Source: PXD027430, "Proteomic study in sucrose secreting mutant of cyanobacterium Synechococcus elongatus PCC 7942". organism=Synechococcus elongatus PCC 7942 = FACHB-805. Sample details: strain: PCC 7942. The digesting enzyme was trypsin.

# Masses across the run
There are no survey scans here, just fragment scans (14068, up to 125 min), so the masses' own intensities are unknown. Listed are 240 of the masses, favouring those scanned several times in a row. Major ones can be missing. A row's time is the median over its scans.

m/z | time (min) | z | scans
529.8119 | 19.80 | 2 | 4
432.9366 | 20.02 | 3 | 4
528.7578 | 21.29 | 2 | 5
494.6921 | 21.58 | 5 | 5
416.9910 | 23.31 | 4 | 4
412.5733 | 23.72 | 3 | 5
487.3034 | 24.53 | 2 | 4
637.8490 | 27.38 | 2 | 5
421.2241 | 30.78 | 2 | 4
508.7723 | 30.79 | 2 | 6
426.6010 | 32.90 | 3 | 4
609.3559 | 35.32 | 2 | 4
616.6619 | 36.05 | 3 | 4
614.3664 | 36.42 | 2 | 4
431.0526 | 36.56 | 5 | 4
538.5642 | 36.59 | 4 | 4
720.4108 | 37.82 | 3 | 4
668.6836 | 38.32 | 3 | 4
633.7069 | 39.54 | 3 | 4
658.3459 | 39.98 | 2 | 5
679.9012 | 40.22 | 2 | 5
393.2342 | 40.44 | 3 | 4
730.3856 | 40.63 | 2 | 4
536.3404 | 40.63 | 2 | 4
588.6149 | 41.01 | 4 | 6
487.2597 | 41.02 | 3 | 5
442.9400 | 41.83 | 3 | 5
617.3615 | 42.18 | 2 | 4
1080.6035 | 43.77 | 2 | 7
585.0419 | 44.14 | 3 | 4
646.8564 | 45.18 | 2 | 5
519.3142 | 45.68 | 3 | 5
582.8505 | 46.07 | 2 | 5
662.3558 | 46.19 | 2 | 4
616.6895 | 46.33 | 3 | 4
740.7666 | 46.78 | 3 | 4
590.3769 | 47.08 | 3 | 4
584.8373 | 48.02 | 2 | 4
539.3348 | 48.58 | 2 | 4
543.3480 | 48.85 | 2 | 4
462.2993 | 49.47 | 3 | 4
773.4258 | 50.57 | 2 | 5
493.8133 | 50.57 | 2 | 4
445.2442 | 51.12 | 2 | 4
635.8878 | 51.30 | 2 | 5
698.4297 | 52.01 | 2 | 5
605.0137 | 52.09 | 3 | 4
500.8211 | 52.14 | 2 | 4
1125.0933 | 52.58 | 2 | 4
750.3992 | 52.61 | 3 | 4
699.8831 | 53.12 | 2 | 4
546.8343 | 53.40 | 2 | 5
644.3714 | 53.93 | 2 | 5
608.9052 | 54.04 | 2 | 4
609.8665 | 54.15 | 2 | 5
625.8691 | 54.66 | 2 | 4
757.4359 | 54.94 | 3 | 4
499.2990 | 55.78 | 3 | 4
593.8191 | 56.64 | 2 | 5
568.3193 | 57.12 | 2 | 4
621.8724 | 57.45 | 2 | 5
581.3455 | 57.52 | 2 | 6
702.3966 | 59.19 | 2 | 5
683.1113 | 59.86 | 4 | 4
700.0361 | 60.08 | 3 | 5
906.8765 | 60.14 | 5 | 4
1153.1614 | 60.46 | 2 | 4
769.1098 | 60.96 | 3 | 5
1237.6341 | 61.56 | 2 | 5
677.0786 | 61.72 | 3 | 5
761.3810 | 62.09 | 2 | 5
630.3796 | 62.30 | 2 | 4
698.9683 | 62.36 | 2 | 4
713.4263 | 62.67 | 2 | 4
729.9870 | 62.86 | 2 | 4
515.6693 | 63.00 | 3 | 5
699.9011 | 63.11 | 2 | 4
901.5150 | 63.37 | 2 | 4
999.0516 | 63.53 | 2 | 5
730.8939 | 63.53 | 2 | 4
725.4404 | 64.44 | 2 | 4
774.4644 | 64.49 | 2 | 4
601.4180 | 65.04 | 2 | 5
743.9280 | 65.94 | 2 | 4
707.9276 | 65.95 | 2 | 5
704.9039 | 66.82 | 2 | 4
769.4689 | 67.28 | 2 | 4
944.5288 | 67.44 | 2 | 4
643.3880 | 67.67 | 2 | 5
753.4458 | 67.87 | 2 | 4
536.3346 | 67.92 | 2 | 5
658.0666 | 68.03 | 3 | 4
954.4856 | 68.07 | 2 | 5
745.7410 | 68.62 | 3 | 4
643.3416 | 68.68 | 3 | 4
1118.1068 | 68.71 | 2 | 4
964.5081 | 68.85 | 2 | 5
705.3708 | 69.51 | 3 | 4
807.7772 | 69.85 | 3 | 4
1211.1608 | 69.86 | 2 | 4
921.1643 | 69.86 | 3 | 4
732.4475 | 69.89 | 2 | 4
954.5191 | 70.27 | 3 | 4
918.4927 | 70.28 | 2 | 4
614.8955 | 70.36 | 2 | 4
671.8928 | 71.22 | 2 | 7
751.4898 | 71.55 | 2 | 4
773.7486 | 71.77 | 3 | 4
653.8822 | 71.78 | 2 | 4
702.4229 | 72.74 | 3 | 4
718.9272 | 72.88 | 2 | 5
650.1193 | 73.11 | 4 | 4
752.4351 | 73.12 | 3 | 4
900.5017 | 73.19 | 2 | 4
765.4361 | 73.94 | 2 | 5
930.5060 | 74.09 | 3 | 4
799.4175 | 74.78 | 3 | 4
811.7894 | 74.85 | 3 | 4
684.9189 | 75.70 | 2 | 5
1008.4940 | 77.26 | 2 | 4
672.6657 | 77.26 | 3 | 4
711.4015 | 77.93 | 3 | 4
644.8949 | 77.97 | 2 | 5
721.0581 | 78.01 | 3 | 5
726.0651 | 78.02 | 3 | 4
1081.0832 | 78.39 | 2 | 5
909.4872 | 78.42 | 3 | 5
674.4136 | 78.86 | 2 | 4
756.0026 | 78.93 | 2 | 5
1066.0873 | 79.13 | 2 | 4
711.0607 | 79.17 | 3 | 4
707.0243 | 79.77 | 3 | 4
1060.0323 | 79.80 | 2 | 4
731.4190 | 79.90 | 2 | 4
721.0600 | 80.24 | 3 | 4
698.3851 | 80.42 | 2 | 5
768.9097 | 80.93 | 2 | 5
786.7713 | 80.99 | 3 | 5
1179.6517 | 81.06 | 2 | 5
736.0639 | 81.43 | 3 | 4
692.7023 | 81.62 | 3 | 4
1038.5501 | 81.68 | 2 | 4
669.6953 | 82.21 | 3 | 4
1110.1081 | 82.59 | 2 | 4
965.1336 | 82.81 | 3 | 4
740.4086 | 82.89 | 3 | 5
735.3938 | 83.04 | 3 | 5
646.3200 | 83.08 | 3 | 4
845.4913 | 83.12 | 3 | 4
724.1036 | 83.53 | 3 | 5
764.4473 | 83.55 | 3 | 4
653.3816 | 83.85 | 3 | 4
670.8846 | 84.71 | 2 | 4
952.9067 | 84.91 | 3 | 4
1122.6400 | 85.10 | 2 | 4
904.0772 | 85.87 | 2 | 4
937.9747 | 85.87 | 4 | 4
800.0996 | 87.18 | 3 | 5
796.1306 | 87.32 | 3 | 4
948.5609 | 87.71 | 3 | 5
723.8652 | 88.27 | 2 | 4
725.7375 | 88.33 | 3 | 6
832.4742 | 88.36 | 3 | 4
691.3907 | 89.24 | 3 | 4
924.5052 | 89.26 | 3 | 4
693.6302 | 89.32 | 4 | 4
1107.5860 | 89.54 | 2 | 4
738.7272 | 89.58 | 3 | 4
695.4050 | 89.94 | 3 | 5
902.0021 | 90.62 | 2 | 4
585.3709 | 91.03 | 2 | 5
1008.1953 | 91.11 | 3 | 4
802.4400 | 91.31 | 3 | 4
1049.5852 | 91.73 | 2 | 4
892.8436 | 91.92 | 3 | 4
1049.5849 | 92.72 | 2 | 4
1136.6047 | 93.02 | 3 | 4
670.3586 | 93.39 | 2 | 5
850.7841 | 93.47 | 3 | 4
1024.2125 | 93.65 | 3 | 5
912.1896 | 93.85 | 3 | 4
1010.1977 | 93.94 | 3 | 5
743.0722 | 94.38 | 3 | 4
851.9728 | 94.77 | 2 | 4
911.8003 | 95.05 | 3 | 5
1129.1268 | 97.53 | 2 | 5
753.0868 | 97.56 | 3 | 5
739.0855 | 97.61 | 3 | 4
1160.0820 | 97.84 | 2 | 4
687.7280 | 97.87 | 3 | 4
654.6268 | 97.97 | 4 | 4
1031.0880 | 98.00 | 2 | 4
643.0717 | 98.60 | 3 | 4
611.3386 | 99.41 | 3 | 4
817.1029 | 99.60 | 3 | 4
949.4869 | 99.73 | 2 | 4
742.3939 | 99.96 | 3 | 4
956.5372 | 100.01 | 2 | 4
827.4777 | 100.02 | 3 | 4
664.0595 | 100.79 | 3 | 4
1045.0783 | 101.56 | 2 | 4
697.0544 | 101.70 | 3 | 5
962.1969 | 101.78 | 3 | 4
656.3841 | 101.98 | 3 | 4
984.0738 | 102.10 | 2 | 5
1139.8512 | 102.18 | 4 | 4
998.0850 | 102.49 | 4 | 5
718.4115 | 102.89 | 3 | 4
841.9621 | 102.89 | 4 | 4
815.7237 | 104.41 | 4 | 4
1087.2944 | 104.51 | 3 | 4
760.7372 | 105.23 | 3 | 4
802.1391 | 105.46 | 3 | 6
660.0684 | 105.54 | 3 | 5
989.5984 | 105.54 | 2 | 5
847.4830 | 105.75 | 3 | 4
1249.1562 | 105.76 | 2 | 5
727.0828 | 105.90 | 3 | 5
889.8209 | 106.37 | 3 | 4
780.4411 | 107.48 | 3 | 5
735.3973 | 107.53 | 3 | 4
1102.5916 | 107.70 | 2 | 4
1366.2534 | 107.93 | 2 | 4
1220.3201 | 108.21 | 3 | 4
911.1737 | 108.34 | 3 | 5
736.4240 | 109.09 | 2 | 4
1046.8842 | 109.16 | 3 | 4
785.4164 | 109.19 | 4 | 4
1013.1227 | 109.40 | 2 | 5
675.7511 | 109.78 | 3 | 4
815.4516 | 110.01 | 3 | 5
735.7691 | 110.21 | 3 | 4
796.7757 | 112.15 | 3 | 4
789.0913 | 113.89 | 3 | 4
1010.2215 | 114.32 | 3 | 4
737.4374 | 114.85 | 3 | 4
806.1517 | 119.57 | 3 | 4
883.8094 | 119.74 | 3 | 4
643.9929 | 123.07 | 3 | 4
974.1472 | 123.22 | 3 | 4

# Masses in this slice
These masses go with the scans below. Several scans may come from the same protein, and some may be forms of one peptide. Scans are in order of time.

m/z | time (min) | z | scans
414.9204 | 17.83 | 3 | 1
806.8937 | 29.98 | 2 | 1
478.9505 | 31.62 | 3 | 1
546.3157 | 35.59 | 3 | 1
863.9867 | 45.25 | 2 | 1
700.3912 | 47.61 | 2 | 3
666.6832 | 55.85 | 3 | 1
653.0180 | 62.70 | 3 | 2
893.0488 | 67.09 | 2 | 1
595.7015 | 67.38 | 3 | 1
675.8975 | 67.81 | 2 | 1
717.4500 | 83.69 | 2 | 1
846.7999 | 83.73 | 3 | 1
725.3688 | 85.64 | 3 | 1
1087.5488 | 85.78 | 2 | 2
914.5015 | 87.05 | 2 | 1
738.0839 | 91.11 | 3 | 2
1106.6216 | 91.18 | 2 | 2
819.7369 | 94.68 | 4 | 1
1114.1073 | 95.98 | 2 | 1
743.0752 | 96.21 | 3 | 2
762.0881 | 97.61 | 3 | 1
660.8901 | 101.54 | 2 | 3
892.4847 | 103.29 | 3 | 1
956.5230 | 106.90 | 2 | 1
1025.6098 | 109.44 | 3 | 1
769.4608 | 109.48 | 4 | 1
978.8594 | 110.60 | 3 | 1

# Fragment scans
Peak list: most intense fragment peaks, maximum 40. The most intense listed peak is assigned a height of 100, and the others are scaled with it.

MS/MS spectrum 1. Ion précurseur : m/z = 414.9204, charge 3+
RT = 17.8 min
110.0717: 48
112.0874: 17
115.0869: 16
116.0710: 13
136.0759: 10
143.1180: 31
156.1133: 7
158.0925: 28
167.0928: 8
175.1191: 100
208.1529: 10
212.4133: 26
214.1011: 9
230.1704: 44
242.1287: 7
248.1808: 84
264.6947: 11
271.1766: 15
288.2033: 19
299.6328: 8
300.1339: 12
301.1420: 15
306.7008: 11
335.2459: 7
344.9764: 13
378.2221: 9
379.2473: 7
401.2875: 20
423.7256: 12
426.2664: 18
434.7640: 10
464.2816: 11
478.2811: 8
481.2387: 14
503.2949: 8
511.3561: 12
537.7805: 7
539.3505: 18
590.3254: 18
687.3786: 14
First choice: (tmt)-RGLPSQSLR
Match confidence: firm, 99%
Source protein: Biopolymer transport ExbB like protein (Synpcc7942_2429, Q31KG0)
Peak labels:
  112.0874 immonium R-NH3
  158.0925 y1-NH3
  175.1191 y1
  230.1704 whole tag
  271.1766 y2-NH3
  288.2033 y2
  426.2664 b2-NH3
  434.7640 b6²⁺
  478.2811 b7²⁺
  503.2949 y4
  539.3505 b3-NH3
  590.3254 y5
  687.3786 y6

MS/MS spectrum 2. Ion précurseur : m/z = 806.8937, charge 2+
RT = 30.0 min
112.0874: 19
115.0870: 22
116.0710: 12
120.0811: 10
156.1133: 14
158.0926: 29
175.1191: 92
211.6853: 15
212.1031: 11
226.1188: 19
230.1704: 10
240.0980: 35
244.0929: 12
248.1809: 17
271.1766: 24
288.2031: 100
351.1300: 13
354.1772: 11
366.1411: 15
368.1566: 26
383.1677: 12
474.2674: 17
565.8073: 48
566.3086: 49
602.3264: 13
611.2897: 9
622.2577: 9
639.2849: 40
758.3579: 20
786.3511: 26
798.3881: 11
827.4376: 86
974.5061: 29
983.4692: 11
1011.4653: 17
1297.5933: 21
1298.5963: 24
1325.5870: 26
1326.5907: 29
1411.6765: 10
First choice: RSARFDYDGEQLR
Match confidence: fair, 65%
Source protein: Aminopeptidase N (Synpcc7942_1136, Q31P53), if the peptide is right
Peak labels:
  112.0874 immonium R-NH3
  120.0811 immonium F
  158.0926 y1-NH3
  175.1191 y1
  271.1766 y2-NH3
  288.2031 y2
  602.3264 y5
  798.3881 prec-NH3²⁺
  983.4692 a8
  1011.4653 b8
  1297.5933 a11
  1298.5963 a11+i
  1325.5870 b11
  1326.5907 b11+i

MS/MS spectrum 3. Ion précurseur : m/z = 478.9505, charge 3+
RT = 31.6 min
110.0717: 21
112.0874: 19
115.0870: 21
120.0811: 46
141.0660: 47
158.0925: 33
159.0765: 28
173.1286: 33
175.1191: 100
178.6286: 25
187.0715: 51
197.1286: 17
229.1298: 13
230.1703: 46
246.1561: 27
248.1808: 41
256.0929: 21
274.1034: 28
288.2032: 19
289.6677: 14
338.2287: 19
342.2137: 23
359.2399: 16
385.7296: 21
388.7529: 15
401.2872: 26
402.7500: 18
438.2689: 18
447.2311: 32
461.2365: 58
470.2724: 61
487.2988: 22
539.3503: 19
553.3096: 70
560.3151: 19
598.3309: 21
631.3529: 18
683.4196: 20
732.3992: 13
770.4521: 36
First choice: (tmt)-RAVFTALGQSR
Match confidence: firm, 99%
Source protein: Aminopeptidase N (Synpcc7942_1136, Q31P53)
Peak labels:
  112.0874 immonium R-NH3
  120.0811 immonium F
  158.0925 y1-NH3
  175.1191 y1
  230.1703 whole tag
  402.7500 b5²⁺
  438.2689 b6²⁺
  447.2311 y4
  539.3503 b3-NH3
  560.3151 y5
  631.3529 y6
  732.3992 y7

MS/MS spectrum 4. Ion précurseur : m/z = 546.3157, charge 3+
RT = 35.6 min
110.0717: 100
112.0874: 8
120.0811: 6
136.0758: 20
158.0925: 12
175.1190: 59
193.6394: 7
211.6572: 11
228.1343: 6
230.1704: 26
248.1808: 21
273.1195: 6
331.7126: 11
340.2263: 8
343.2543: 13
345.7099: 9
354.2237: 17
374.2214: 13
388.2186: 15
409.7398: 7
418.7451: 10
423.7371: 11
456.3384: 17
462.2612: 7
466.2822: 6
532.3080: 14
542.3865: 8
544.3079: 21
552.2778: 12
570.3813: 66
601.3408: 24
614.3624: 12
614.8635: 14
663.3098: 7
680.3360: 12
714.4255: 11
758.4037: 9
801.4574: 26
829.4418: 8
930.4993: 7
First choice: (tmt)-LLNHESLGAVQAR
Match confidence: firm, 99%
Source protein: Anthranilate phosphoribosyltransferase (trpD, Q31LB6)
Peak labels:
  110.0717 immonium H
  112.0874 immonium R-NH3
  158.0925 y1-NH3
  175.1190 y1
  228.1343 LN internal
  230.1704 whole tag
  343.2543 b1
  345.7099 b4-NH3²⁺
  354.2237 b4²⁺
  409.7398 b5-H2O²⁺
  418.7451 b5²⁺
  456.3384 b2
  462.2612 b6²⁺
  542.3865 a3
  570.3813 b3
  601.3408 y6
  714.4255 y7
  801.4574 y8
  930.4993 y9

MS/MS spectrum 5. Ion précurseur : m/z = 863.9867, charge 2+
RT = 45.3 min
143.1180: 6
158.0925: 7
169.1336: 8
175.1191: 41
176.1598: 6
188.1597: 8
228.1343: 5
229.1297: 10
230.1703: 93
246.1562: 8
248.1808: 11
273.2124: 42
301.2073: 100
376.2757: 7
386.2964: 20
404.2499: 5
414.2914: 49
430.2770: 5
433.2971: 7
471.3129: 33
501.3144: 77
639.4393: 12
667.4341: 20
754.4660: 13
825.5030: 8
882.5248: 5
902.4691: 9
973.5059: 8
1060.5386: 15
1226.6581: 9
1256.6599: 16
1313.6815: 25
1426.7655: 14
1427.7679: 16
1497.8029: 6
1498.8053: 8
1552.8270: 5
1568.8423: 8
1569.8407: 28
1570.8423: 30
First choice: (tmt)-ALGPVSAGQTDAAIAR
Match confidence: firm, 99%
Source protein: Aminopeptidase N (Synpcc7942_1136, Q31P53)
Peak labels:
  158.0925 y1-NH3
  175.1191 y1
  229.1297 y2-NH3
  230.1703 whole tag
  246.1562 y2
  273.2124 a1
  301.2073 b1
  386.2964 a2
  414.2914 b2
  430.2770 y4
  471.3129 b3
  501.3144 y5
  639.4393 a5
  667.4341 b5
  754.4660 b6
  825.5030 b7
  882.5248 b8
  902.4691 y9
  973.5059 y10
  1060.5386 y11
  1226.6581 b11
  1256.6599 y13
  1313.6815 y14
  1426.7655 y15
  1427.7679 y15+i

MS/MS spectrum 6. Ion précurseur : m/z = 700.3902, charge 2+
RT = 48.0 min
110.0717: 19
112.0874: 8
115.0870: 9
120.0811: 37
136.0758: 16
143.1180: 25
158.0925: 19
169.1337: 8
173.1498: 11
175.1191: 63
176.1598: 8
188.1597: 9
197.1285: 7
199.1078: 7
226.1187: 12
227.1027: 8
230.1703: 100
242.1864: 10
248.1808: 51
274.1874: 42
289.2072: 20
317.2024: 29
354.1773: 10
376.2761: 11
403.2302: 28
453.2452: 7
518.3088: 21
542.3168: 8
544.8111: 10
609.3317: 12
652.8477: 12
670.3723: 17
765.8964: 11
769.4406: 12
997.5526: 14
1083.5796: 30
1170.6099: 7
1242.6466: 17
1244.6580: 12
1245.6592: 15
First choice: (tmt)-SPQQVLDEVR
Match confidence: firm, 99%
Source protein: Ribulose bisphosphate carboxylase small subunit (cbbS, Q31NB2)
Peak labels:
  112.0874 immonium R-NH3
  158.0925 y1-NH3
  175.1191 y1
  230.1703 whole tag
  274.1874 y2
  289.2072 a1
  317.2024 b1
  354.1773 PQQ internal
  403.2302 y3
  453.2452 PQQV internal
  542.3168 b3
  670.3723 b4
  769.4406 b5
  997.5526 b7
  1083.5796 y9

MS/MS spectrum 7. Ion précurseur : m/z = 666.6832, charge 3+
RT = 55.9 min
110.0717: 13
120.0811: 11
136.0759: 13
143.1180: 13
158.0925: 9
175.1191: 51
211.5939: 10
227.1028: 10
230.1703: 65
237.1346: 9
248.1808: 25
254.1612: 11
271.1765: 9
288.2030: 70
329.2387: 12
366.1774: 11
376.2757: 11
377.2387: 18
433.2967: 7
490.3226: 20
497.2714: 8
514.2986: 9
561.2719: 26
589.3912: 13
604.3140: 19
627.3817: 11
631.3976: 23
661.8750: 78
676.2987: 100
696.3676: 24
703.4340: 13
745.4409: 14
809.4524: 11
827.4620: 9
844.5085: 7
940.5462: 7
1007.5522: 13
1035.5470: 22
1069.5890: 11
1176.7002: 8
First choice: (tmt)-SEDDPRELAEIPEIR
Match confidence: firm, 99%
Source protein: DUF1817 domain-containing protein (Synpcc7942_1106, Q31P83)
Peak labels:
  158.0925 y1-NH3
  175.1191 y1
  227.1028 PE internal
  230.1703 whole tag
  254.1612 PR internal
  271.1765 y2-NH3
  288.2030 y2
  497.2714 y4-NH3
  514.2986 y4
  561.2719 b3
  627.3817 y5
  661.8750 y11²⁺
  676.2987 b4
  696.3676 PRELAE internal
  809.4524 y7-H2O
  827.4620 y7
  940.5462 y8
  1069.5890 y9
Looks chimeric with: (tmt)-FLVNPTGK(tmt) [z=2] - y1 376.2757, y2 433.2967, b2 490.3226, b3 589.3912, y4 631.3976, b4 703.4340, y5 745.4409, y6 844.5085

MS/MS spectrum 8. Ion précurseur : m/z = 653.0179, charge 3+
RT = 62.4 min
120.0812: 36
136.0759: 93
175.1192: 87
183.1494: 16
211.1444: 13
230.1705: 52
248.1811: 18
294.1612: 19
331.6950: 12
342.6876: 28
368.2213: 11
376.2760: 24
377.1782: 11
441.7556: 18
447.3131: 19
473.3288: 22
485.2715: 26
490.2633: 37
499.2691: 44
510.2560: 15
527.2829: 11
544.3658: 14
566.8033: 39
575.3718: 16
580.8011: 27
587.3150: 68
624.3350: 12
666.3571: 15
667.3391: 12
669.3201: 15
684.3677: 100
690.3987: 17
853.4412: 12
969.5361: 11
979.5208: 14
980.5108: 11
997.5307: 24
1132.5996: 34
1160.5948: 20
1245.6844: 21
First choice: (tmt)-RFETFSYLPPLSDR
Match confidence: firm, 99%
Source protein: Ribulose bisphosphate carboxylase small subunit (cbbS, Q31NB2)
Peak labels:
  120.0812 immonium F
  136.0759 immonium Y
  175.1192 y1
  183.1494 LP-CO internal
  211.1444 LP internal
  230.1705 whole tag
  294.1612 y5²⁺
  331.6950 b3²⁺
  342.6876 y6²⁺
  377.1782 y3
  490.2633 y4
  499.2691 b6²⁺
  510.2560 PPLSD internal
  580.8011 b7²⁺
  587.3150 y5
  666.3571 y6-H2O
  667.3391 y6-NH3
  684.3677 y6
  969.5361 a6
  979.5208 b6-H2O
  980.5108 b6-NH3
  997.5307 b6
  1132.5996 a7
  1160.5948 b7

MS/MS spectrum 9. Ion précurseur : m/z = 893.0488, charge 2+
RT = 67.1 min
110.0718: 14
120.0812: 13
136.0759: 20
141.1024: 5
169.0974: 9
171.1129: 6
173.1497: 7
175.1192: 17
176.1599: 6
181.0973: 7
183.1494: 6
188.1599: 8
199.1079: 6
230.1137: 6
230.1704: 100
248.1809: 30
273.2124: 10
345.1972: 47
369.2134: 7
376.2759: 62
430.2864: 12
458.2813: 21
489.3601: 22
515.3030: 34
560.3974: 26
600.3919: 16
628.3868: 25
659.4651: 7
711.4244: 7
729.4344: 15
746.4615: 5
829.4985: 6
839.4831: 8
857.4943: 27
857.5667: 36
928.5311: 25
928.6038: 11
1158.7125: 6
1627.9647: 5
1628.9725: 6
First choice: (tmt)-DLGLTQAPTVALK(tmt)
Match confidence: firm, 99%
Source protein: Anthranilate phosphoribosyltransferase (trpD, Q31LB6)
Peak labels:
  141.1024 AP-CO internal
  169.0974 AP internal
  171.1129 LG internal
  181.0973 PT-H2O internal
  199.1079 PT internal
  230.1137 TQ internal
  230.1704 whole tag
  345.1972 b1
  369.2134 APTV internal
  376.2759 y1
  430.2864 a2
  458.2813 b2
  489.3601 y2
  515.3030 b3
  560.3974 y3
  600.3919 a4
  628.3868 b4
  659.4651 y4
  711.4244 b5-H2O
  729.4344 b5
  829.4985 a6
  839.4831 b6-H2O
  857.4943 b6
  857.5667 y6
  928.5311 b7
  928.6038 y7

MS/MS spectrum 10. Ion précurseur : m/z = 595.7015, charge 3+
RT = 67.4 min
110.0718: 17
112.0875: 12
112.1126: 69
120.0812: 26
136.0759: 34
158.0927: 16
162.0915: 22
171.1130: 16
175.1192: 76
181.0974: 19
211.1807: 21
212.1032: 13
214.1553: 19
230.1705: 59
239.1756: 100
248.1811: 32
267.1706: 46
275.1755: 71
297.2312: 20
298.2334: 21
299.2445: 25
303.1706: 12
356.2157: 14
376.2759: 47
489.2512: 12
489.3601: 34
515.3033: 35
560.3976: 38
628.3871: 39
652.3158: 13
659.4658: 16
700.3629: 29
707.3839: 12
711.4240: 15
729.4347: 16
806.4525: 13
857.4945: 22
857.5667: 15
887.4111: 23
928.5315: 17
Same neutral mass as scan 9, in a different charge state and at about the same time. Recurring here: that scan's b5, b6, b7, y1, y2, y3, y4 and y6.
First choice: (tmt)-DLGLTQAPTVALK(tmt)
Match confidence: firm, 99%
Source protein: Anthranilate phosphoribosyltransferase (trpD, Q31LB6)
Peak labels:
  230.1705 whole tag
  376.2759 y1
  489.3601 y2
  515.3033 b3
  560.3976 y3
  628.3871 b4
  659.4658 y4
  711.4240 b5-H2O
  729.4347 b5
  857.4945 b6
  857.5667 y6
  928.5315 b7

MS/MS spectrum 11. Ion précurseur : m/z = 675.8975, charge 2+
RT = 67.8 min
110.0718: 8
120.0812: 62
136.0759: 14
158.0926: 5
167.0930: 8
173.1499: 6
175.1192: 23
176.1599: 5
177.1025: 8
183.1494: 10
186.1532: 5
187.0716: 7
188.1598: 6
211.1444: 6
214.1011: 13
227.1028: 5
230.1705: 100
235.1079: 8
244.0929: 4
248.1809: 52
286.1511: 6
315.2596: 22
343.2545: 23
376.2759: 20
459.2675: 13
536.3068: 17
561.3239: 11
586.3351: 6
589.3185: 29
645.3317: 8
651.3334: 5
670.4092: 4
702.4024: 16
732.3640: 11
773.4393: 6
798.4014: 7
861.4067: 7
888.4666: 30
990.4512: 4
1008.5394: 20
First choice: (tmt)-LPLFDC(cam)K(tmt)
Match confidence: firm, 99%
Source protein: Ribulose bisphosphate carboxylase small subunit (cbbS, Q31NB2)
Peak labels:
  120.0812 immonium F
  230.1705 whole tag
  315.2596 a1
  343.2545 b1
  376.2759 y1
  536.3068 y2
  651.3334 y3
  798.4014 y4
  1008.5394 y6

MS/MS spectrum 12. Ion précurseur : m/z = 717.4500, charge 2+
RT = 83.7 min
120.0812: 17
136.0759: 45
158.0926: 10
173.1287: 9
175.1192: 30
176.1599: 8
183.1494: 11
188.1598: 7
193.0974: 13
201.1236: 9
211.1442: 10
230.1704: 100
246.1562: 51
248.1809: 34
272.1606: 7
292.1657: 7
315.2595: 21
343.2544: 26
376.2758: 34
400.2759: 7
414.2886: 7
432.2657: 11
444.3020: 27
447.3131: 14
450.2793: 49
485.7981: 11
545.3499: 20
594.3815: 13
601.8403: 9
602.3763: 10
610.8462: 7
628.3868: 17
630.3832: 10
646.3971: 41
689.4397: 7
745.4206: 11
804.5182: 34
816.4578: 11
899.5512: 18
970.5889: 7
First choice: (tmt)-ITWPLFAK(tmt)
Match confidence: firm, 99%
Source protein: Methyltransferase type 11 domain-containing protein (Synpcc7942_1748, Q31ME1)
Peak labels:
  120.0812 immonium F
  230.1704 whole tag
  315.2595 a1
  343.2544 b1
  376.2758 y1
  444.3020 b2
  447.3131 y2
  594.3815 y3
  630.3832 b3
  804.5182 y5

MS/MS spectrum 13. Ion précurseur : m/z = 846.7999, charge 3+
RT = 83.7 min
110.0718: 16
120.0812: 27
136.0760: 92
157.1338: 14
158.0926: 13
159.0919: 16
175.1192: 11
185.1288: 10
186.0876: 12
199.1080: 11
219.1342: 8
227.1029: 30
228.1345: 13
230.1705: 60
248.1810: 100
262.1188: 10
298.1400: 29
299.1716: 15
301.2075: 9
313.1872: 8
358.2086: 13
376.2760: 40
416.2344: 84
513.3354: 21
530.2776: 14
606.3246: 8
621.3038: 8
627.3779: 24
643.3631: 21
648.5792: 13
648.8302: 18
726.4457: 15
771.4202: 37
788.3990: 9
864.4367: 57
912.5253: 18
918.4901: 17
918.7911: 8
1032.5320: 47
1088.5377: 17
First choice: (tmt)-NEGLQFNPEALAIWVNHK(tmt)
Match confidence: firm, 99%
Source protein: DUF1817 domain-containing protein (Synpcc7942_1106, Q31P83)
Peak labels:
  110.0718 immonium H
  120.0812 immonium F
  159.0919 immonium W
  230.1705 whole tag
  298.1400 PEA internal
  299.1716 GLQ internal
  376.2760 y1
  513.3354 y2
  530.2776 b3
  627.3779 y3
  643.3631 b4
  726.4457 y4
  771.4202 b5
  912.5253 y5
  918.4901 b6
  1032.5320 b7

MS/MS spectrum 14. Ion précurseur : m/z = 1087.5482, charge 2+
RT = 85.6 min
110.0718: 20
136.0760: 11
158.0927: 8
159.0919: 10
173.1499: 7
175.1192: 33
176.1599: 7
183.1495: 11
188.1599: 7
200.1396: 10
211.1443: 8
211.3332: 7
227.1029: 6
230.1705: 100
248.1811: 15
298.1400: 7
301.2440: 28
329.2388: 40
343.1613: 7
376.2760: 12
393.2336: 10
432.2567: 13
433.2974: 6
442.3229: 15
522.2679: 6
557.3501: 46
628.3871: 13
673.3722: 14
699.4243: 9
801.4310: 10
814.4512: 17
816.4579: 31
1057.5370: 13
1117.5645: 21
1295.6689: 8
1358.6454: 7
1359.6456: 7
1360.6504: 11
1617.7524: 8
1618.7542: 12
First choice: (tmt)-VLDAADQDWDLAAEVASR
Match confidence: firm, 99%
Source protein: Biopolymer transport ExbB like protein (Synpcc7942_2429, Q31KG0)
Peak labels:
  158.0927 y1-NH3
  159.0919 immonium W
  175.1192 y1
  230.1705 whole tag
  301.2440 a1
  329.2388 b1
  432.2567 y4
  442.3229 b2
  557.3501 b3
  628.3871 b4
  699.4243 b5
  814.4512 b6
  816.4579 y8
  1057.5370 b8
  1117.5645 y10
  1358.6454 b10
  1359.6456 b10+i
  1360.6504 y12
  1617.7524 y15
  1618.7542 y15+i

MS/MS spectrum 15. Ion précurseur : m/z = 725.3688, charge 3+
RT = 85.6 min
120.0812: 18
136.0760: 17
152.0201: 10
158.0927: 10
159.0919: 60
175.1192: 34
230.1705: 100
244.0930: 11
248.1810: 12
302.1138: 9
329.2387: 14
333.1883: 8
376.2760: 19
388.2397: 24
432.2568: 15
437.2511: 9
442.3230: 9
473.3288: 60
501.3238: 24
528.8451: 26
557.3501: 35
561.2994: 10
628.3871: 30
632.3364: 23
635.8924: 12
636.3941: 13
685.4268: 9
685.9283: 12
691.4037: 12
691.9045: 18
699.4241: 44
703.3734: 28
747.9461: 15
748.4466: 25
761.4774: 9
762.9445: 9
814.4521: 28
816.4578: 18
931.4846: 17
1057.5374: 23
The same neutral mass as scan 14, at another charge and at about the same time. Shared peaks include scan 14's b3, b4, b5, b6, b8, y1, y4 and y8.
First choice: (tmt)-VLDAADQDWDLAAEVASR
Match confidence: firm, 99%
Source protein: Biopolymer transport ExbB like protein (Synpcc7942_2429, Q31KG0)
Peak labels:
  158.0927 y1-NH3
  159.0919 immonium W
  175.1192 y1
  230.1705 whole tag
  244.0930 DQ internal
  302.1138 DW internal
  329.2387 b1
  333.1883 y3
  432.2568 y4
  442.3230 b2
  557.3501 b3
  561.2994 y5
  628.3871 b4
  632.3364 y6
  699.4241 b5
  703.3734 y7
  814.4521 b6
  816.4578 y8
  931.4846 y9
  1057.5374 b8

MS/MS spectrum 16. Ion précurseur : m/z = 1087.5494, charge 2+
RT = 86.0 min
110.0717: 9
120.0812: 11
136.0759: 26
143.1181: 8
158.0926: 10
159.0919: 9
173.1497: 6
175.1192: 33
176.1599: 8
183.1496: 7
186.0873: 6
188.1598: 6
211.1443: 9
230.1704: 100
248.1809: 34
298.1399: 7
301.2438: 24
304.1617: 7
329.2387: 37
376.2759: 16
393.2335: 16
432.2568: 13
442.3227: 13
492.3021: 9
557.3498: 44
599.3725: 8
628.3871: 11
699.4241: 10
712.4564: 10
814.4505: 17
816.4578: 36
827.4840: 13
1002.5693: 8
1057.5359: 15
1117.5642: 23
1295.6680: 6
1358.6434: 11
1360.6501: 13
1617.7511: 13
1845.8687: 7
The same neutral mass as scan 15, at another charge and at about the same time. Shared peaks include that scan's b3, b4, b5, b6, b8, y1, y4 and y8.
First choice: (tmt)-VLDAADQDWDLAAEVASR
Match confidence: firm, 99%
Source protein: Biopolymer transport ExbB like protein (Synpcc7942_2429, Q31KG0)
Peak labels:
  158.0926 y1-NH3
  159.0919 immonium W
  175.1192 y1
  230.1704 whole tag
  301.2438 a1
  329.2387 b1
  432.2568 y4
  442.3227 b2
  557.3498 b3
  628.3871 b4
  699.4241 b5
  814.4505 b6
  816.4578 y8
  1057.5359 b8
  1117.5642 y10
  1358.6434 b10
  1360.6501 y12
  1617.7511 y15
  1845.8687 y17

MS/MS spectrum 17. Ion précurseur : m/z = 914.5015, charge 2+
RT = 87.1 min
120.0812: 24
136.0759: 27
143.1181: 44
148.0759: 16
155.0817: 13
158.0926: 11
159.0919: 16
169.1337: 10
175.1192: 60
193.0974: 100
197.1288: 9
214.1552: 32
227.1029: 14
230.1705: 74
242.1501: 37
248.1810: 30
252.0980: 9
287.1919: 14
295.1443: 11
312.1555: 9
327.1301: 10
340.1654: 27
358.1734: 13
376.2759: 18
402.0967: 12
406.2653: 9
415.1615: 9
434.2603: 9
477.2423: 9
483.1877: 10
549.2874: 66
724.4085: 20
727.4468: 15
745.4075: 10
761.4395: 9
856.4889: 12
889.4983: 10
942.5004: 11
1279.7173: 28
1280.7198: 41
First choice: (tmt)-GFDPVWAIAPELQR
Match confidence: good, 90%
Source protein: Methyltransferase type 11 domain-containing protein (Synpcc7942_1748, Q31ME1)
Peak labels:
  120.0812 immonium F
  158.0926 y1-NH3
  159.0919 immonium W
  175.1192 y1
  230.1705 whole tag
  287.1919 b1
  312.1555 DPV internal
  406.2653 a2
  434.2603 b2
  549.2874 b3
  745.4075 b5
  1279.7173 y11
  1280.7198 y11+i

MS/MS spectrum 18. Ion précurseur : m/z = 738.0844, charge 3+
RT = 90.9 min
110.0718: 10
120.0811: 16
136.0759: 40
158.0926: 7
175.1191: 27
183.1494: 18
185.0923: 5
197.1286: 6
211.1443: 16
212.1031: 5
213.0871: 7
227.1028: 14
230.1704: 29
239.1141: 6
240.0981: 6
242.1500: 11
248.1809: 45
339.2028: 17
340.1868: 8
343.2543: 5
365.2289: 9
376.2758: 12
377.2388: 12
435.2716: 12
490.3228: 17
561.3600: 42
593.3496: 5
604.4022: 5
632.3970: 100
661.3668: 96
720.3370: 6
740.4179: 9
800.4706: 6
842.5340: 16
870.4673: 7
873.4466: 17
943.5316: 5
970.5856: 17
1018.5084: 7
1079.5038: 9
First choice: (tmt)-FLAAPLQLQQPDPELFR
Match confidence: firm, 99%
Source protein: Biopolymer transport ExbB like protein (Synpcc7942_2429, Q31KG0)
Peak labels:
  120.0811 immonium F
  158.0926 y1-NH3
  175.1191 y1
  183.1494 PL-CO internal
  185.0923 PD-CO internal
  211.1443 PL internal
  213.0871 PD internal
  227.1028 PE internal
  230.1704 whole tag
  242.1500 LQ internal
  339.2028 PLQ internal
  340.1868 PEL internal
  377.2388 b1
  435.2716 y3
  490.3228 b2
  561.3600 b3
  604.4022 a4
  632.3970 b4
  661.3668 y5
  842.5340 b6
  873.4466 y7
  970.5856 b7

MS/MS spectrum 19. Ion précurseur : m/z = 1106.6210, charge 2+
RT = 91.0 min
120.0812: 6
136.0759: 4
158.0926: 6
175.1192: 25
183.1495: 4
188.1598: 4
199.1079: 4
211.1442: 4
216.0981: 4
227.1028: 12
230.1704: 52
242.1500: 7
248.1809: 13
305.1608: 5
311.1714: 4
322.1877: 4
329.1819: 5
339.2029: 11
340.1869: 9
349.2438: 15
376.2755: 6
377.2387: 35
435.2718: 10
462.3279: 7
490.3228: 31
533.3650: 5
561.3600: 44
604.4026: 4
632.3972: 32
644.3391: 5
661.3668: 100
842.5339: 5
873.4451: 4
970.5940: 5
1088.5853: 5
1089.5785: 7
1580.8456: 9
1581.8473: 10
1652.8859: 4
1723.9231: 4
Same neutral mass as scan 18, at another charge and at about the same time. Shared peaks include scan 18's b3, b4, b6, b7, y1, y3, y5 and y7.
First choice: (tmt)-FLAAPLQLQQPDPELFR
Match confidence: firm, 99%
Source protein: Biopolymer transport ExbB like protein (Synpcc7942_2429, Q31KG0)
Peak labels:
  120.0812 immonium F
  158.0926 y1-NH3
  175.1192 y1
  183.1495 PL-CO internal
  199.1079 PE-CO internal
  211.1442 PL internal
  227.1028 PE internal
  230.1704 whole tag
  242.1500 LQ internal
  305.1608 y2-NH3
  322.1877 y2
  339.2029 PLQ internal
  340.1869 PEL internal
  349.2438 a1
  377.2387 b1
  435.2718 y3
  462.3279 a2
  490.3228 b2
  533.3650 a3
  561.3600 b3
  604.4026 a4
  632.3972 b4
  644.3391 y5-NH3
  661.3668 y5
  842.5339 b6
  873.4451 y7
  970.5940 b7
  1580.8456 y13
  1581.8473 y13+i

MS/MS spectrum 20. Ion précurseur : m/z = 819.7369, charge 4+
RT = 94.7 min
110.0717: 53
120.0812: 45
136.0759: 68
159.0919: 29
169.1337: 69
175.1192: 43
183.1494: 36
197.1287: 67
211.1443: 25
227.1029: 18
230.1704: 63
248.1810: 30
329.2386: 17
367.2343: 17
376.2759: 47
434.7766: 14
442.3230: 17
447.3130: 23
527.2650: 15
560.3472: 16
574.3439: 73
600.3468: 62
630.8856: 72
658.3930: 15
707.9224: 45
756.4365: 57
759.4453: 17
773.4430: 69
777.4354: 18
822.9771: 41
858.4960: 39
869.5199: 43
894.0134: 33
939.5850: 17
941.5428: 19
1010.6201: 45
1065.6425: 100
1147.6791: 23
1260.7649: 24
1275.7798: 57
First choice: (tmt)-VIIAGAGGAAHLPGMVAALTPLPVIGVPVQTR
Match confidence: firm, 99%
Source protein: N5-carboxyaminoimidazole ribonucleotide mutase (pur6, Q8GMR3)
Peak labels:
  110.0717 immonium H
  169.1337 PV-CO internal
  175.1192 y1
  183.1494 LP-CO internal
  197.1287 PV internal
  211.1443 LP internal
  230.1704 whole tag
  329.2386 b1
  367.2343 PVIG internal
  442.3230 b2
  527.2650 PGMVAA internal
  574.3439 b11²⁺
  600.3468 y5
  630.8856 b12²⁺
  707.9224 b14²⁺
  756.4365 y7
  773.4430 b15²⁺
  822.9771 b16²⁺
  858.4960 b17²⁺
  869.5199 y8
  894.0134 b18²⁺
  939.5850 b9
  941.5428 b19-H2O²⁺
  1010.6201 b10
  1065.6425 y10
  1147.6791 b11
  1260.7649 b12
  1275.7798 y12

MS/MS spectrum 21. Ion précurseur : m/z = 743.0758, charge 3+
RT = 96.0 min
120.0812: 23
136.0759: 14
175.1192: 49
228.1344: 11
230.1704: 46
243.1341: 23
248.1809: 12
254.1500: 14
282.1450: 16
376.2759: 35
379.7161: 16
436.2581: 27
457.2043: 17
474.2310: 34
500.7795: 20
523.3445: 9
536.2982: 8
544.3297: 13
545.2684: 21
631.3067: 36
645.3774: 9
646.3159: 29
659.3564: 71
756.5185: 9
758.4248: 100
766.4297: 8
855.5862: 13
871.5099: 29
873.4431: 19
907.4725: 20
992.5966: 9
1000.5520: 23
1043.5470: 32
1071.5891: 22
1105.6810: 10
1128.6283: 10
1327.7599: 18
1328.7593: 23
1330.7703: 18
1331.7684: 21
First choice: (tmt)-VGSADVLEALGLNLTAPSDR
Match confidence: firm, 99%
Source protein: Anthranilate phosphoribosyltransferase (trpD, Q31LB6)
Peak labels:
  175.1192 y1
  228.1344 LN internal
  230.1704 whole tag
  243.1341 LE internal
  457.2043 y4-NH3
  474.2310 y4
  544.3297 b4
  545.2684 y5
  646.3159 y6
  659.3564 b5
  758.4248 b6
  871.5099 b7
  873.4431 y8
  1000.5520 b8
  1043.5470 y10
  1071.5891 b9

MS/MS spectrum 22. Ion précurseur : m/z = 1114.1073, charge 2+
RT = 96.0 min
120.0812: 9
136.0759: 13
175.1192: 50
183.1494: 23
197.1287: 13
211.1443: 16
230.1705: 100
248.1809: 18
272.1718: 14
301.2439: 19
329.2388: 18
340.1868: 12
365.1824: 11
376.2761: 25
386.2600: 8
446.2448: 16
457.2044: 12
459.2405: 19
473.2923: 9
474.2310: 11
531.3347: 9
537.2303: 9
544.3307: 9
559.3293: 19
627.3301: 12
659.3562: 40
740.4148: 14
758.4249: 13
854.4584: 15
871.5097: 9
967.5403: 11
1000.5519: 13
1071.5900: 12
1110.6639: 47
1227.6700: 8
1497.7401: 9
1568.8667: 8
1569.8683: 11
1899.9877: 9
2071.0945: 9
Same neutral mass as scan 21, in a different charge state and at about the same time. Shared peaks include that scan's b4, b5, b6, b7, b8, b9, y1 and y4.
First choice: (tmt)-VGSADVLEALGLNLTAPSDR
Match confidence: firm, 99%
Source protein: Anthranilate phosphoribosyltransferase (trpD, Q31LB6)
Peak labels:
  175.1192 y1
  230.1705 whole tag
  301.2439 a1
  329.2388 b1
  386.2600 b2
  457.2044 y4-NH3
  473.2923 b3
  474.2310 y4
  544.3307 b4
  659.3562 b5
  740.4148 b6-H2O
  758.4249 b6
  871.5097 b7
  1000.5519 b8
  1071.5900 b9
  1227.6700 y12
  1568.8667 y15
  1569.8683 y15+i

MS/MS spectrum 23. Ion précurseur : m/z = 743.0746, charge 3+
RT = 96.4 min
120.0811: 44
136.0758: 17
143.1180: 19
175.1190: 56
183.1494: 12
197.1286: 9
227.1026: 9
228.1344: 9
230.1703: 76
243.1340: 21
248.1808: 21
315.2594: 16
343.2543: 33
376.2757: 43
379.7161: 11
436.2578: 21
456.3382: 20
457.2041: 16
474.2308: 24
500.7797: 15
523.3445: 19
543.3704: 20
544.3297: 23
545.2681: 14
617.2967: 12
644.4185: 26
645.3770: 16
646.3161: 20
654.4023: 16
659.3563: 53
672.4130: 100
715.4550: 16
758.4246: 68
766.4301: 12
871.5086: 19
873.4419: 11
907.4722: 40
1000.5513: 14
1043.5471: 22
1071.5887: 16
Same neutral mass as scan 22, in a different charge state and at about the same time. The peaks in common include that scan's b4, b5, b6, b7, b8, b9, y1 and y4.
First choice: (tmt)-VGSADVLEALGLNLTAPSDR
Match confidence: firm, 99%
Source protein: Anthranilate phosphoribosyltransferase (trpD, Q31LB6)
Peak labels:
  175.1190 y1
  230.1703 whole tag
  457.2041 y4-NH3
  474.2308 y4
  544.3297 b4
  545.2681 y5
  646.3161 y6
  659.3563 b5
  758.4246 b6
  871.5086 b7
  873.4419 y8
  1000.5513 b8
  1043.5471 y10
  1071.5887 b9

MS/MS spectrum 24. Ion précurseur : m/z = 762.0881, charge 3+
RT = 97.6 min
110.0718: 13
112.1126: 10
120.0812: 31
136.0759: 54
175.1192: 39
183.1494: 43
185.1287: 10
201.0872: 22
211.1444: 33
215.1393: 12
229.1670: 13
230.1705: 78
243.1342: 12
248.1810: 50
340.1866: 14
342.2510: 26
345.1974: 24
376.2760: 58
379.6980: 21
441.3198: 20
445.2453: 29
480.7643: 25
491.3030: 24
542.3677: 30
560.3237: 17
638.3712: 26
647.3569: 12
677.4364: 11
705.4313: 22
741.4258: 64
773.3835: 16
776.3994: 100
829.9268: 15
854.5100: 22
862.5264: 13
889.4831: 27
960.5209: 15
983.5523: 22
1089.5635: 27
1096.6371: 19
First choice: (tmt)-SATASELAEVLELPLEQVR
Match confidence: firm, 99%
Source protein: RNA polymerase sigma factor SigA2 (sigA2, Q31ME3)
Peak labels:
  175.1192 y1
  230.1705 whole tag
  340.1866 ELP internal
  560.3237 b4
  647.3569 b5
  741.4258 y6
  776.3994 b6
  854.5100 y7
  889.4831 b7
  960.5209 b8
  983.5523 y8
  1089.5635 b9
  1096.6371 y9

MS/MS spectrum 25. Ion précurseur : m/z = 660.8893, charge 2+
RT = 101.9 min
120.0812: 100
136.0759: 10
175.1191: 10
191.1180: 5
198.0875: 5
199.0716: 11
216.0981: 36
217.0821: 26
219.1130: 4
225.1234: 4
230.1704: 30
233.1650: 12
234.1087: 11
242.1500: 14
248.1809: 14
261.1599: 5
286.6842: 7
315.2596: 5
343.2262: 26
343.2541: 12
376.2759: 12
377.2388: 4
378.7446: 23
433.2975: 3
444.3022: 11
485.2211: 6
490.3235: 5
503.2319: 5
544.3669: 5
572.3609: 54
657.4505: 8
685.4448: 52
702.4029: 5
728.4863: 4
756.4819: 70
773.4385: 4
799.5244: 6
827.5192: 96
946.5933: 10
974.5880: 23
First choice: (tmt)-LTQLAAFLQS
Match confidence: firm, 99%
Source protein: Anthranilate phosphoribosyltransferase (trpD, Q31LB6)
Peak labels:
  120.0812 immonium F
  191.1180 AF-CO internal
  216.0981 y2-H2O
  217.0821 y2-NH3
  219.1130 AF internal
  230.1704 whole tag
  233.1650 FL-CO internal
  234.1087 y2
  242.1500 QL internal
  261.1599 FL internal
  315.2596 a1
  343.2541 b1
  444.3022 b2
  544.3669 a3
  572.3609 b3
  657.4505 a4
  685.4448 b4
  728.4863 a5
  756.4819 b5
  799.5244 a6
  827.5192 b6
  946.5933 a7
  974.5880 b7

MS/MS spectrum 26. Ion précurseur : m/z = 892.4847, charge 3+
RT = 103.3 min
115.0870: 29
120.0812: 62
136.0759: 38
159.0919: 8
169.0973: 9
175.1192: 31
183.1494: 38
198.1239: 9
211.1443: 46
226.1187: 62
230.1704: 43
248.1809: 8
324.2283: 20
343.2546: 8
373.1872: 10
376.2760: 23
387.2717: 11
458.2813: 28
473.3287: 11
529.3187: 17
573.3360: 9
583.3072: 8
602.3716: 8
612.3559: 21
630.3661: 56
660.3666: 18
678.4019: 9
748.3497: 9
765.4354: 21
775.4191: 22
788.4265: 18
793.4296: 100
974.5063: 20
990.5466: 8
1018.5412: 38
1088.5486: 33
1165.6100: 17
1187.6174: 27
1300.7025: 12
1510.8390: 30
First choice: (tmt)-LDATYPQFPLLVNWQSGELVR
Match confidence: firm, 99%
Source protein: DUF1817 domain-containing protein (Synpcc7942_1106, Q31P83)
Peak labels:
  120.0812 immonium F
  136.0759 immonium Y
  159.0919 immonium W
  175.1192 y1
  183.1494 PL-CO internal
  198.1239 PQ-CO internal
  211.1443 PL internal
  226.1187 PQ internal
  230.1704 whole tag
  324.2283 PLL internal
  343.2546 b1
  373.1872 PQF internal
  387.2717 y3
  458.2813 b2
  529.3187 b3
  573.3360 y5
  602.3716 a4
  612.3559 b4-H2O
  630.3661 b4
  660.3666 y6
  765.4354 a5
  775.4191 b5-H2O
  788.4265 y7
  793.4296 b5
  974.5063 y8
  990.5466 a7
  1018.5412 b7
  1088.5486 y9
  1165.6100 b8
  1187.6174 y10
  1300.7025 y11
  1510.8390 y13

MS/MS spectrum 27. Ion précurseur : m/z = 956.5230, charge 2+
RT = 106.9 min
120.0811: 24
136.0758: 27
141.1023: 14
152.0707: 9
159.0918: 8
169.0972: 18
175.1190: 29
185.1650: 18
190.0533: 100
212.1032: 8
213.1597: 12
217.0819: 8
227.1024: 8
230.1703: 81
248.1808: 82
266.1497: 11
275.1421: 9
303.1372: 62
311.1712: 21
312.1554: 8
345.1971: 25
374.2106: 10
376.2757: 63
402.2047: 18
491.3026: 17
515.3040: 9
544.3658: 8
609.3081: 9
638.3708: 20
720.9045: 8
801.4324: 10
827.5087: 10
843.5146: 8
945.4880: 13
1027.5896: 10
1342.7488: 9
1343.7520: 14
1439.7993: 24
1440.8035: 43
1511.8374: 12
First choice: (ac)-M(ox)LVAPPAFAEAQVLLQR
Match confidence: firm, 99%
Source protein: Anthranilate phosphoribosyltransferase (trpD, Q31LB6)
Peak labels:
  120.0811 immonium F
  175.1190 y1
  190.0533 b1
  266.1497 APP internal
  275.1421 a2
  303.1372 b2
  374.2106 a3
  402.2047 b3
  827.5087 y7
  1027.5896 y9
  1342.7488 y12
  1343.7520 y12+i
  1439.7993 y13

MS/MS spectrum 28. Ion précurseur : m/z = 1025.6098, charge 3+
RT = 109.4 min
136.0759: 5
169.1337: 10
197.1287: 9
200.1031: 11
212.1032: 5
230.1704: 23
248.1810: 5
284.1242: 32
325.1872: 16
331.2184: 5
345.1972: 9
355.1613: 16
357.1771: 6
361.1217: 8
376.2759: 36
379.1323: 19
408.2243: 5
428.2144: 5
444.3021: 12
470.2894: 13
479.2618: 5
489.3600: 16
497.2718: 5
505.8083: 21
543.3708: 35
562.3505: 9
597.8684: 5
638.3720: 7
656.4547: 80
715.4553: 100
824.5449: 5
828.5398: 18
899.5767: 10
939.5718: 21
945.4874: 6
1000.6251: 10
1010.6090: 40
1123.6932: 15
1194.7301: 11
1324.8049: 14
First choice: (tmt)-TLVLPADAIAQLDLSPVQTALPELK(tmt)
Match confidence: firm, 99%
Source protein: DUF1817 domain-containing protein (Synpcc7942_1106, Q31P83)
Peak labels:
  169.1337 PV-CO internal
  197.1287 PV internal
  200.1031 AQ internal
  230.1704 whole tag
  284.1242 PAD internal
  325.1872 PVQ internal
  331.2184 b1
  355.1613 PADA internal
  357.1771 QLD internal
  376.2759 y1
  428.2144 AQLD internal
  444.3021 b2
  489.3600 y2
  497.2718 PVQTA internal
  543.3708 b3
  656.4547 b4
  715.4553 y4
  824.5449 b6
  828.5398 y5
  899.5767 y6
  939.5718 b7
  1000.6251 y7
  1010.6090 b8
  1123.6932 b9
  1194.7301 b10
  1324.8049 y10

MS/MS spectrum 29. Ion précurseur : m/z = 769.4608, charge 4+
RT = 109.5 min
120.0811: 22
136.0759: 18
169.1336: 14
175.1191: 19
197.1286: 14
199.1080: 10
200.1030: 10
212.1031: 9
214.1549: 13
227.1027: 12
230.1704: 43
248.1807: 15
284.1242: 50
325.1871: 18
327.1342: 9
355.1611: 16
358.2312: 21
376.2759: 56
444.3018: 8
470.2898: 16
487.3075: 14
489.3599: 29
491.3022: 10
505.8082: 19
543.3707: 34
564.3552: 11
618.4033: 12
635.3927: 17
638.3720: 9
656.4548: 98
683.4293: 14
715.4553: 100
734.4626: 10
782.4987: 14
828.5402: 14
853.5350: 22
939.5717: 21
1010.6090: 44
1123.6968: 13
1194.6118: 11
Same neutral mass as scan 28, in a different charge state and at about the same time. Recurring here: scan 28's b4, b7, b8, b9, y1, y2, y4 and y5.
First choice: (tmt)-TLVLPADAIAQLDLSPVQTALPELK(tmt)
Match confidence: good, 90%
Source protein: DUF1817 domain-containing protein (Synpcc7942_1106, Q31P83)
Peak labels:
  169.1336 PV-CO internal
  197.1286 PV internal
  199.1080 PE-CO internal
  200.1030 AQ internal
  227.1027 PE internal
  230.1704 whole tag
  284.1242 PAD internal
  325.1871 PVQ internal
  355.1611 PADA internal
  358.2312 y4²⁺
  376.2759 y1
  444.3018 b2
  489.3599 y2
  543.3707 b3
  618.4033 y3
  656.4548 b4
  715.4553 y4
  828.5402 y5
  939.5717 b7
  1010.6090 b8
  1123.6968 b9

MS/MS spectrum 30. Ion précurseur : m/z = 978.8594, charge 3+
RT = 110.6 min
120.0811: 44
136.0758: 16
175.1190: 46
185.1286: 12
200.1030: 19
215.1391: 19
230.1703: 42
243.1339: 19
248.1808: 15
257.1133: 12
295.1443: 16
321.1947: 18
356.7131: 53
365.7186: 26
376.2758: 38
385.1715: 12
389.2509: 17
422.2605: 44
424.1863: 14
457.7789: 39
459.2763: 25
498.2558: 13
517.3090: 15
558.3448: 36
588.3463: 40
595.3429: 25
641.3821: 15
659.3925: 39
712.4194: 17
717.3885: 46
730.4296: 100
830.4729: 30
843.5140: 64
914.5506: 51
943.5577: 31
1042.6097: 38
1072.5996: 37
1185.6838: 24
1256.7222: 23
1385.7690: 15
First choice: (tmt)-SAAVTALAQFSDSAEALELIEAQTLR
Match confidence: firm, 99%
Source protein: Aminopeptidase N (Synpcc7942_1136, Q31P53)
Peak labels:
  120.0811 immonium F
  175.1190 y1
  185.1286 AL internal
  200.1030 AQ internal
  215.1391 TL internal
  230.1703 whole tag
  243.1339 LE internal
  389.2509 y3
  459.2763 b3
  517.3090 y4
  558.3448 b4
  588.3463 y5
  641.3821 b5-H2O
  659.3925 b5
  712.4194 b6-H2O
  717.3885 y6
  730.4296 b6
  830.4729 y7
  843.5140 b7
  914.5506 b8
  943.5577 y8
  1042.6097 b9
  1072.5996 y9
  1185.6838 y10
  1256.7222 y11
  1385.7690 y12

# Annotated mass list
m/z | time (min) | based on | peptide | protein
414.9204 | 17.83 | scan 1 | (tmt)-RGLPSQSLR | Biopolymer transport ExbB like protein (Q31KG0)
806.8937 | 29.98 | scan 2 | RSARFDYDGEQLR (uncertain) | Aminopeptidase N (Q31P53), if the peptide is right
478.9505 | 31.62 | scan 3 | (tmt)-RAVFTALGQSR | Aminopeptidase N (Q31P53)
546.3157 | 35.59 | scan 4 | (tmt)-LLNHESLGAVQAR | trpD
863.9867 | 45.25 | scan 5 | (tmt)-ALGPVSAGQTDAAIAR | Aminopeptidase N (Q31P53)
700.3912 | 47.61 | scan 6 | (tmt)-SPQQVLDEVR | cbbS
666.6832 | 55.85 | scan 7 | (tmt)-SEDDPRELAEIPEIR | DUF1817 domain-containing protein (Q31P83)
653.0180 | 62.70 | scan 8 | (tmt)-RFETFSYLPPLSDR | cbbS
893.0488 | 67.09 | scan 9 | (tmt)-DLGLTQAPTVALK(tmt) | trpD
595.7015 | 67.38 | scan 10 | (tmt)-DLGLTQAPTVALK(tmt) | trpD
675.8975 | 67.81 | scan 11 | (tmt)-LPLFDC(cam)K(tmt) | cbbS
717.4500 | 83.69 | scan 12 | (tmt)-ITWPLFAK(tmt) | Methyltransferase type 11 domain-containing protein (Q31ME1)
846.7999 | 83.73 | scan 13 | (tmt)-NEGLQFNPEALAIWVNHK(tmt) | DUF1817 domain-containing protein (Q31P83)
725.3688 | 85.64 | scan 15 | (tmt)-VLDAADQDWDLAAEVASR | Biopolymer transport ExbB like protein (Q31KG0)
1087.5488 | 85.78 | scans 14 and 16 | (tmt)-VLDAADQDWDLAAEVASR | Biopolymer transport ExbB like protein (Q31KG0)
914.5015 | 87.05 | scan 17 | (tmt)-GFDPVWAIAPELQR | Methyltransferase type 11 domain-containing protein (Q31ME1)
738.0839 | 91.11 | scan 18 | (tmt)-FLAAPLQLQQPDPELFR | Biopolymer transport ExbB like protein (Q31KG0)
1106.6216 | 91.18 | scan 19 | (tmt)-FLAAPLQLQQPDPELFR | Biopolymer transport ExbB like protein (Q31KG0)
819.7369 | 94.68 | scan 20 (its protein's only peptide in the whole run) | (tmt)-VIIAGAGGAAHLPGMVAALTPLPVIGVPVQTR | pur6 (rests on one peptide)
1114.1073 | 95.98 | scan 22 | (tmt)-VGSADVLEALGLNLTAPSDR | trpD
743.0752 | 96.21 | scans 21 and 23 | (tmt)-VGSADVLEALGLNLTAPSDR | trpD
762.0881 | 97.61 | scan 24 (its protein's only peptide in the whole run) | (tmt)-SATASELAEVLELPLEQVR | sigA2 (rests on one peptide)
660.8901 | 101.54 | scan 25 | (tmt)-LTQLAAFLQS | trpD
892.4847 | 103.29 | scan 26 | (tmt)-LDATYPQFPLLVNWQSGELVR | DUF1817 domain-containing protein (Q31P83)
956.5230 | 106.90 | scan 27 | (ac)-M(ox)LVAPPAFAEAQVLLQR | trpD
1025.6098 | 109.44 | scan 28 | (tmt)-TLVLPADAIAQLDLSPVQTALPELK(tmt) | DUF1817 domain-containing protein (Q31P83)
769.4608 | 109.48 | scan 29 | (tmt)-TLVLPADAIAQLDLSPVQTALPELK(tmt) | DUF1817 domain-containing protein (Q31P83)
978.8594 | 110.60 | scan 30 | (tmt)-SAAVTALAQFSDSAEALELIEAQTLR | Aminopeptidase N (Q31P53)

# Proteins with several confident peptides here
- Scans 1, 14, 15, 16, 18 and 19: 3 peptides of Biopolymer transport ExbB like protein (Synpcc7942_2429, Q31KG0). These scans cover residues 49-66, 75-91 and 208-216 of its 216 residues.
- Scans 3, 5 and 30: 3 peptides of Aminopeptidase N (Synpcc7942_1136, Q31P53). These scans cover residues 639-649, 715-740 and 753-768 of its 865 residues. Scan 2 may belong here too.
- Scans 4, 9, 10, 21, 22, 23, 25 and 27: 5 peptides of Anthranilate phosphoribosyltransferase (trpD, Q31LB6). These scans cover residues 1-30, 129-148, 263-275 and 339-348 of its 348 residues.
- Scans 6, 8 and 11: 3 peptides of Ribulose bisphosphate carboxylase small subunit (cbbS, Q31NB2). These scans cover residues 11-24 and 60-76 of its 111 residues.
- Scans 7, 13, 26, 28 and 29: 4 peptides of DUF1817 domain-containing protein (Synpcc7942_1106, Q31P83). These scans cover residues 4-28, 48-62, 68-88 and 101-118 of its 156 residues.
- Scans 12 and 17: 2 peptides of Methyltransferase type 11 domain-containing protein (Synpcc7942_1748, Q31ME1). These scans cover residues 212-225 and 236-243 of its 253 residues.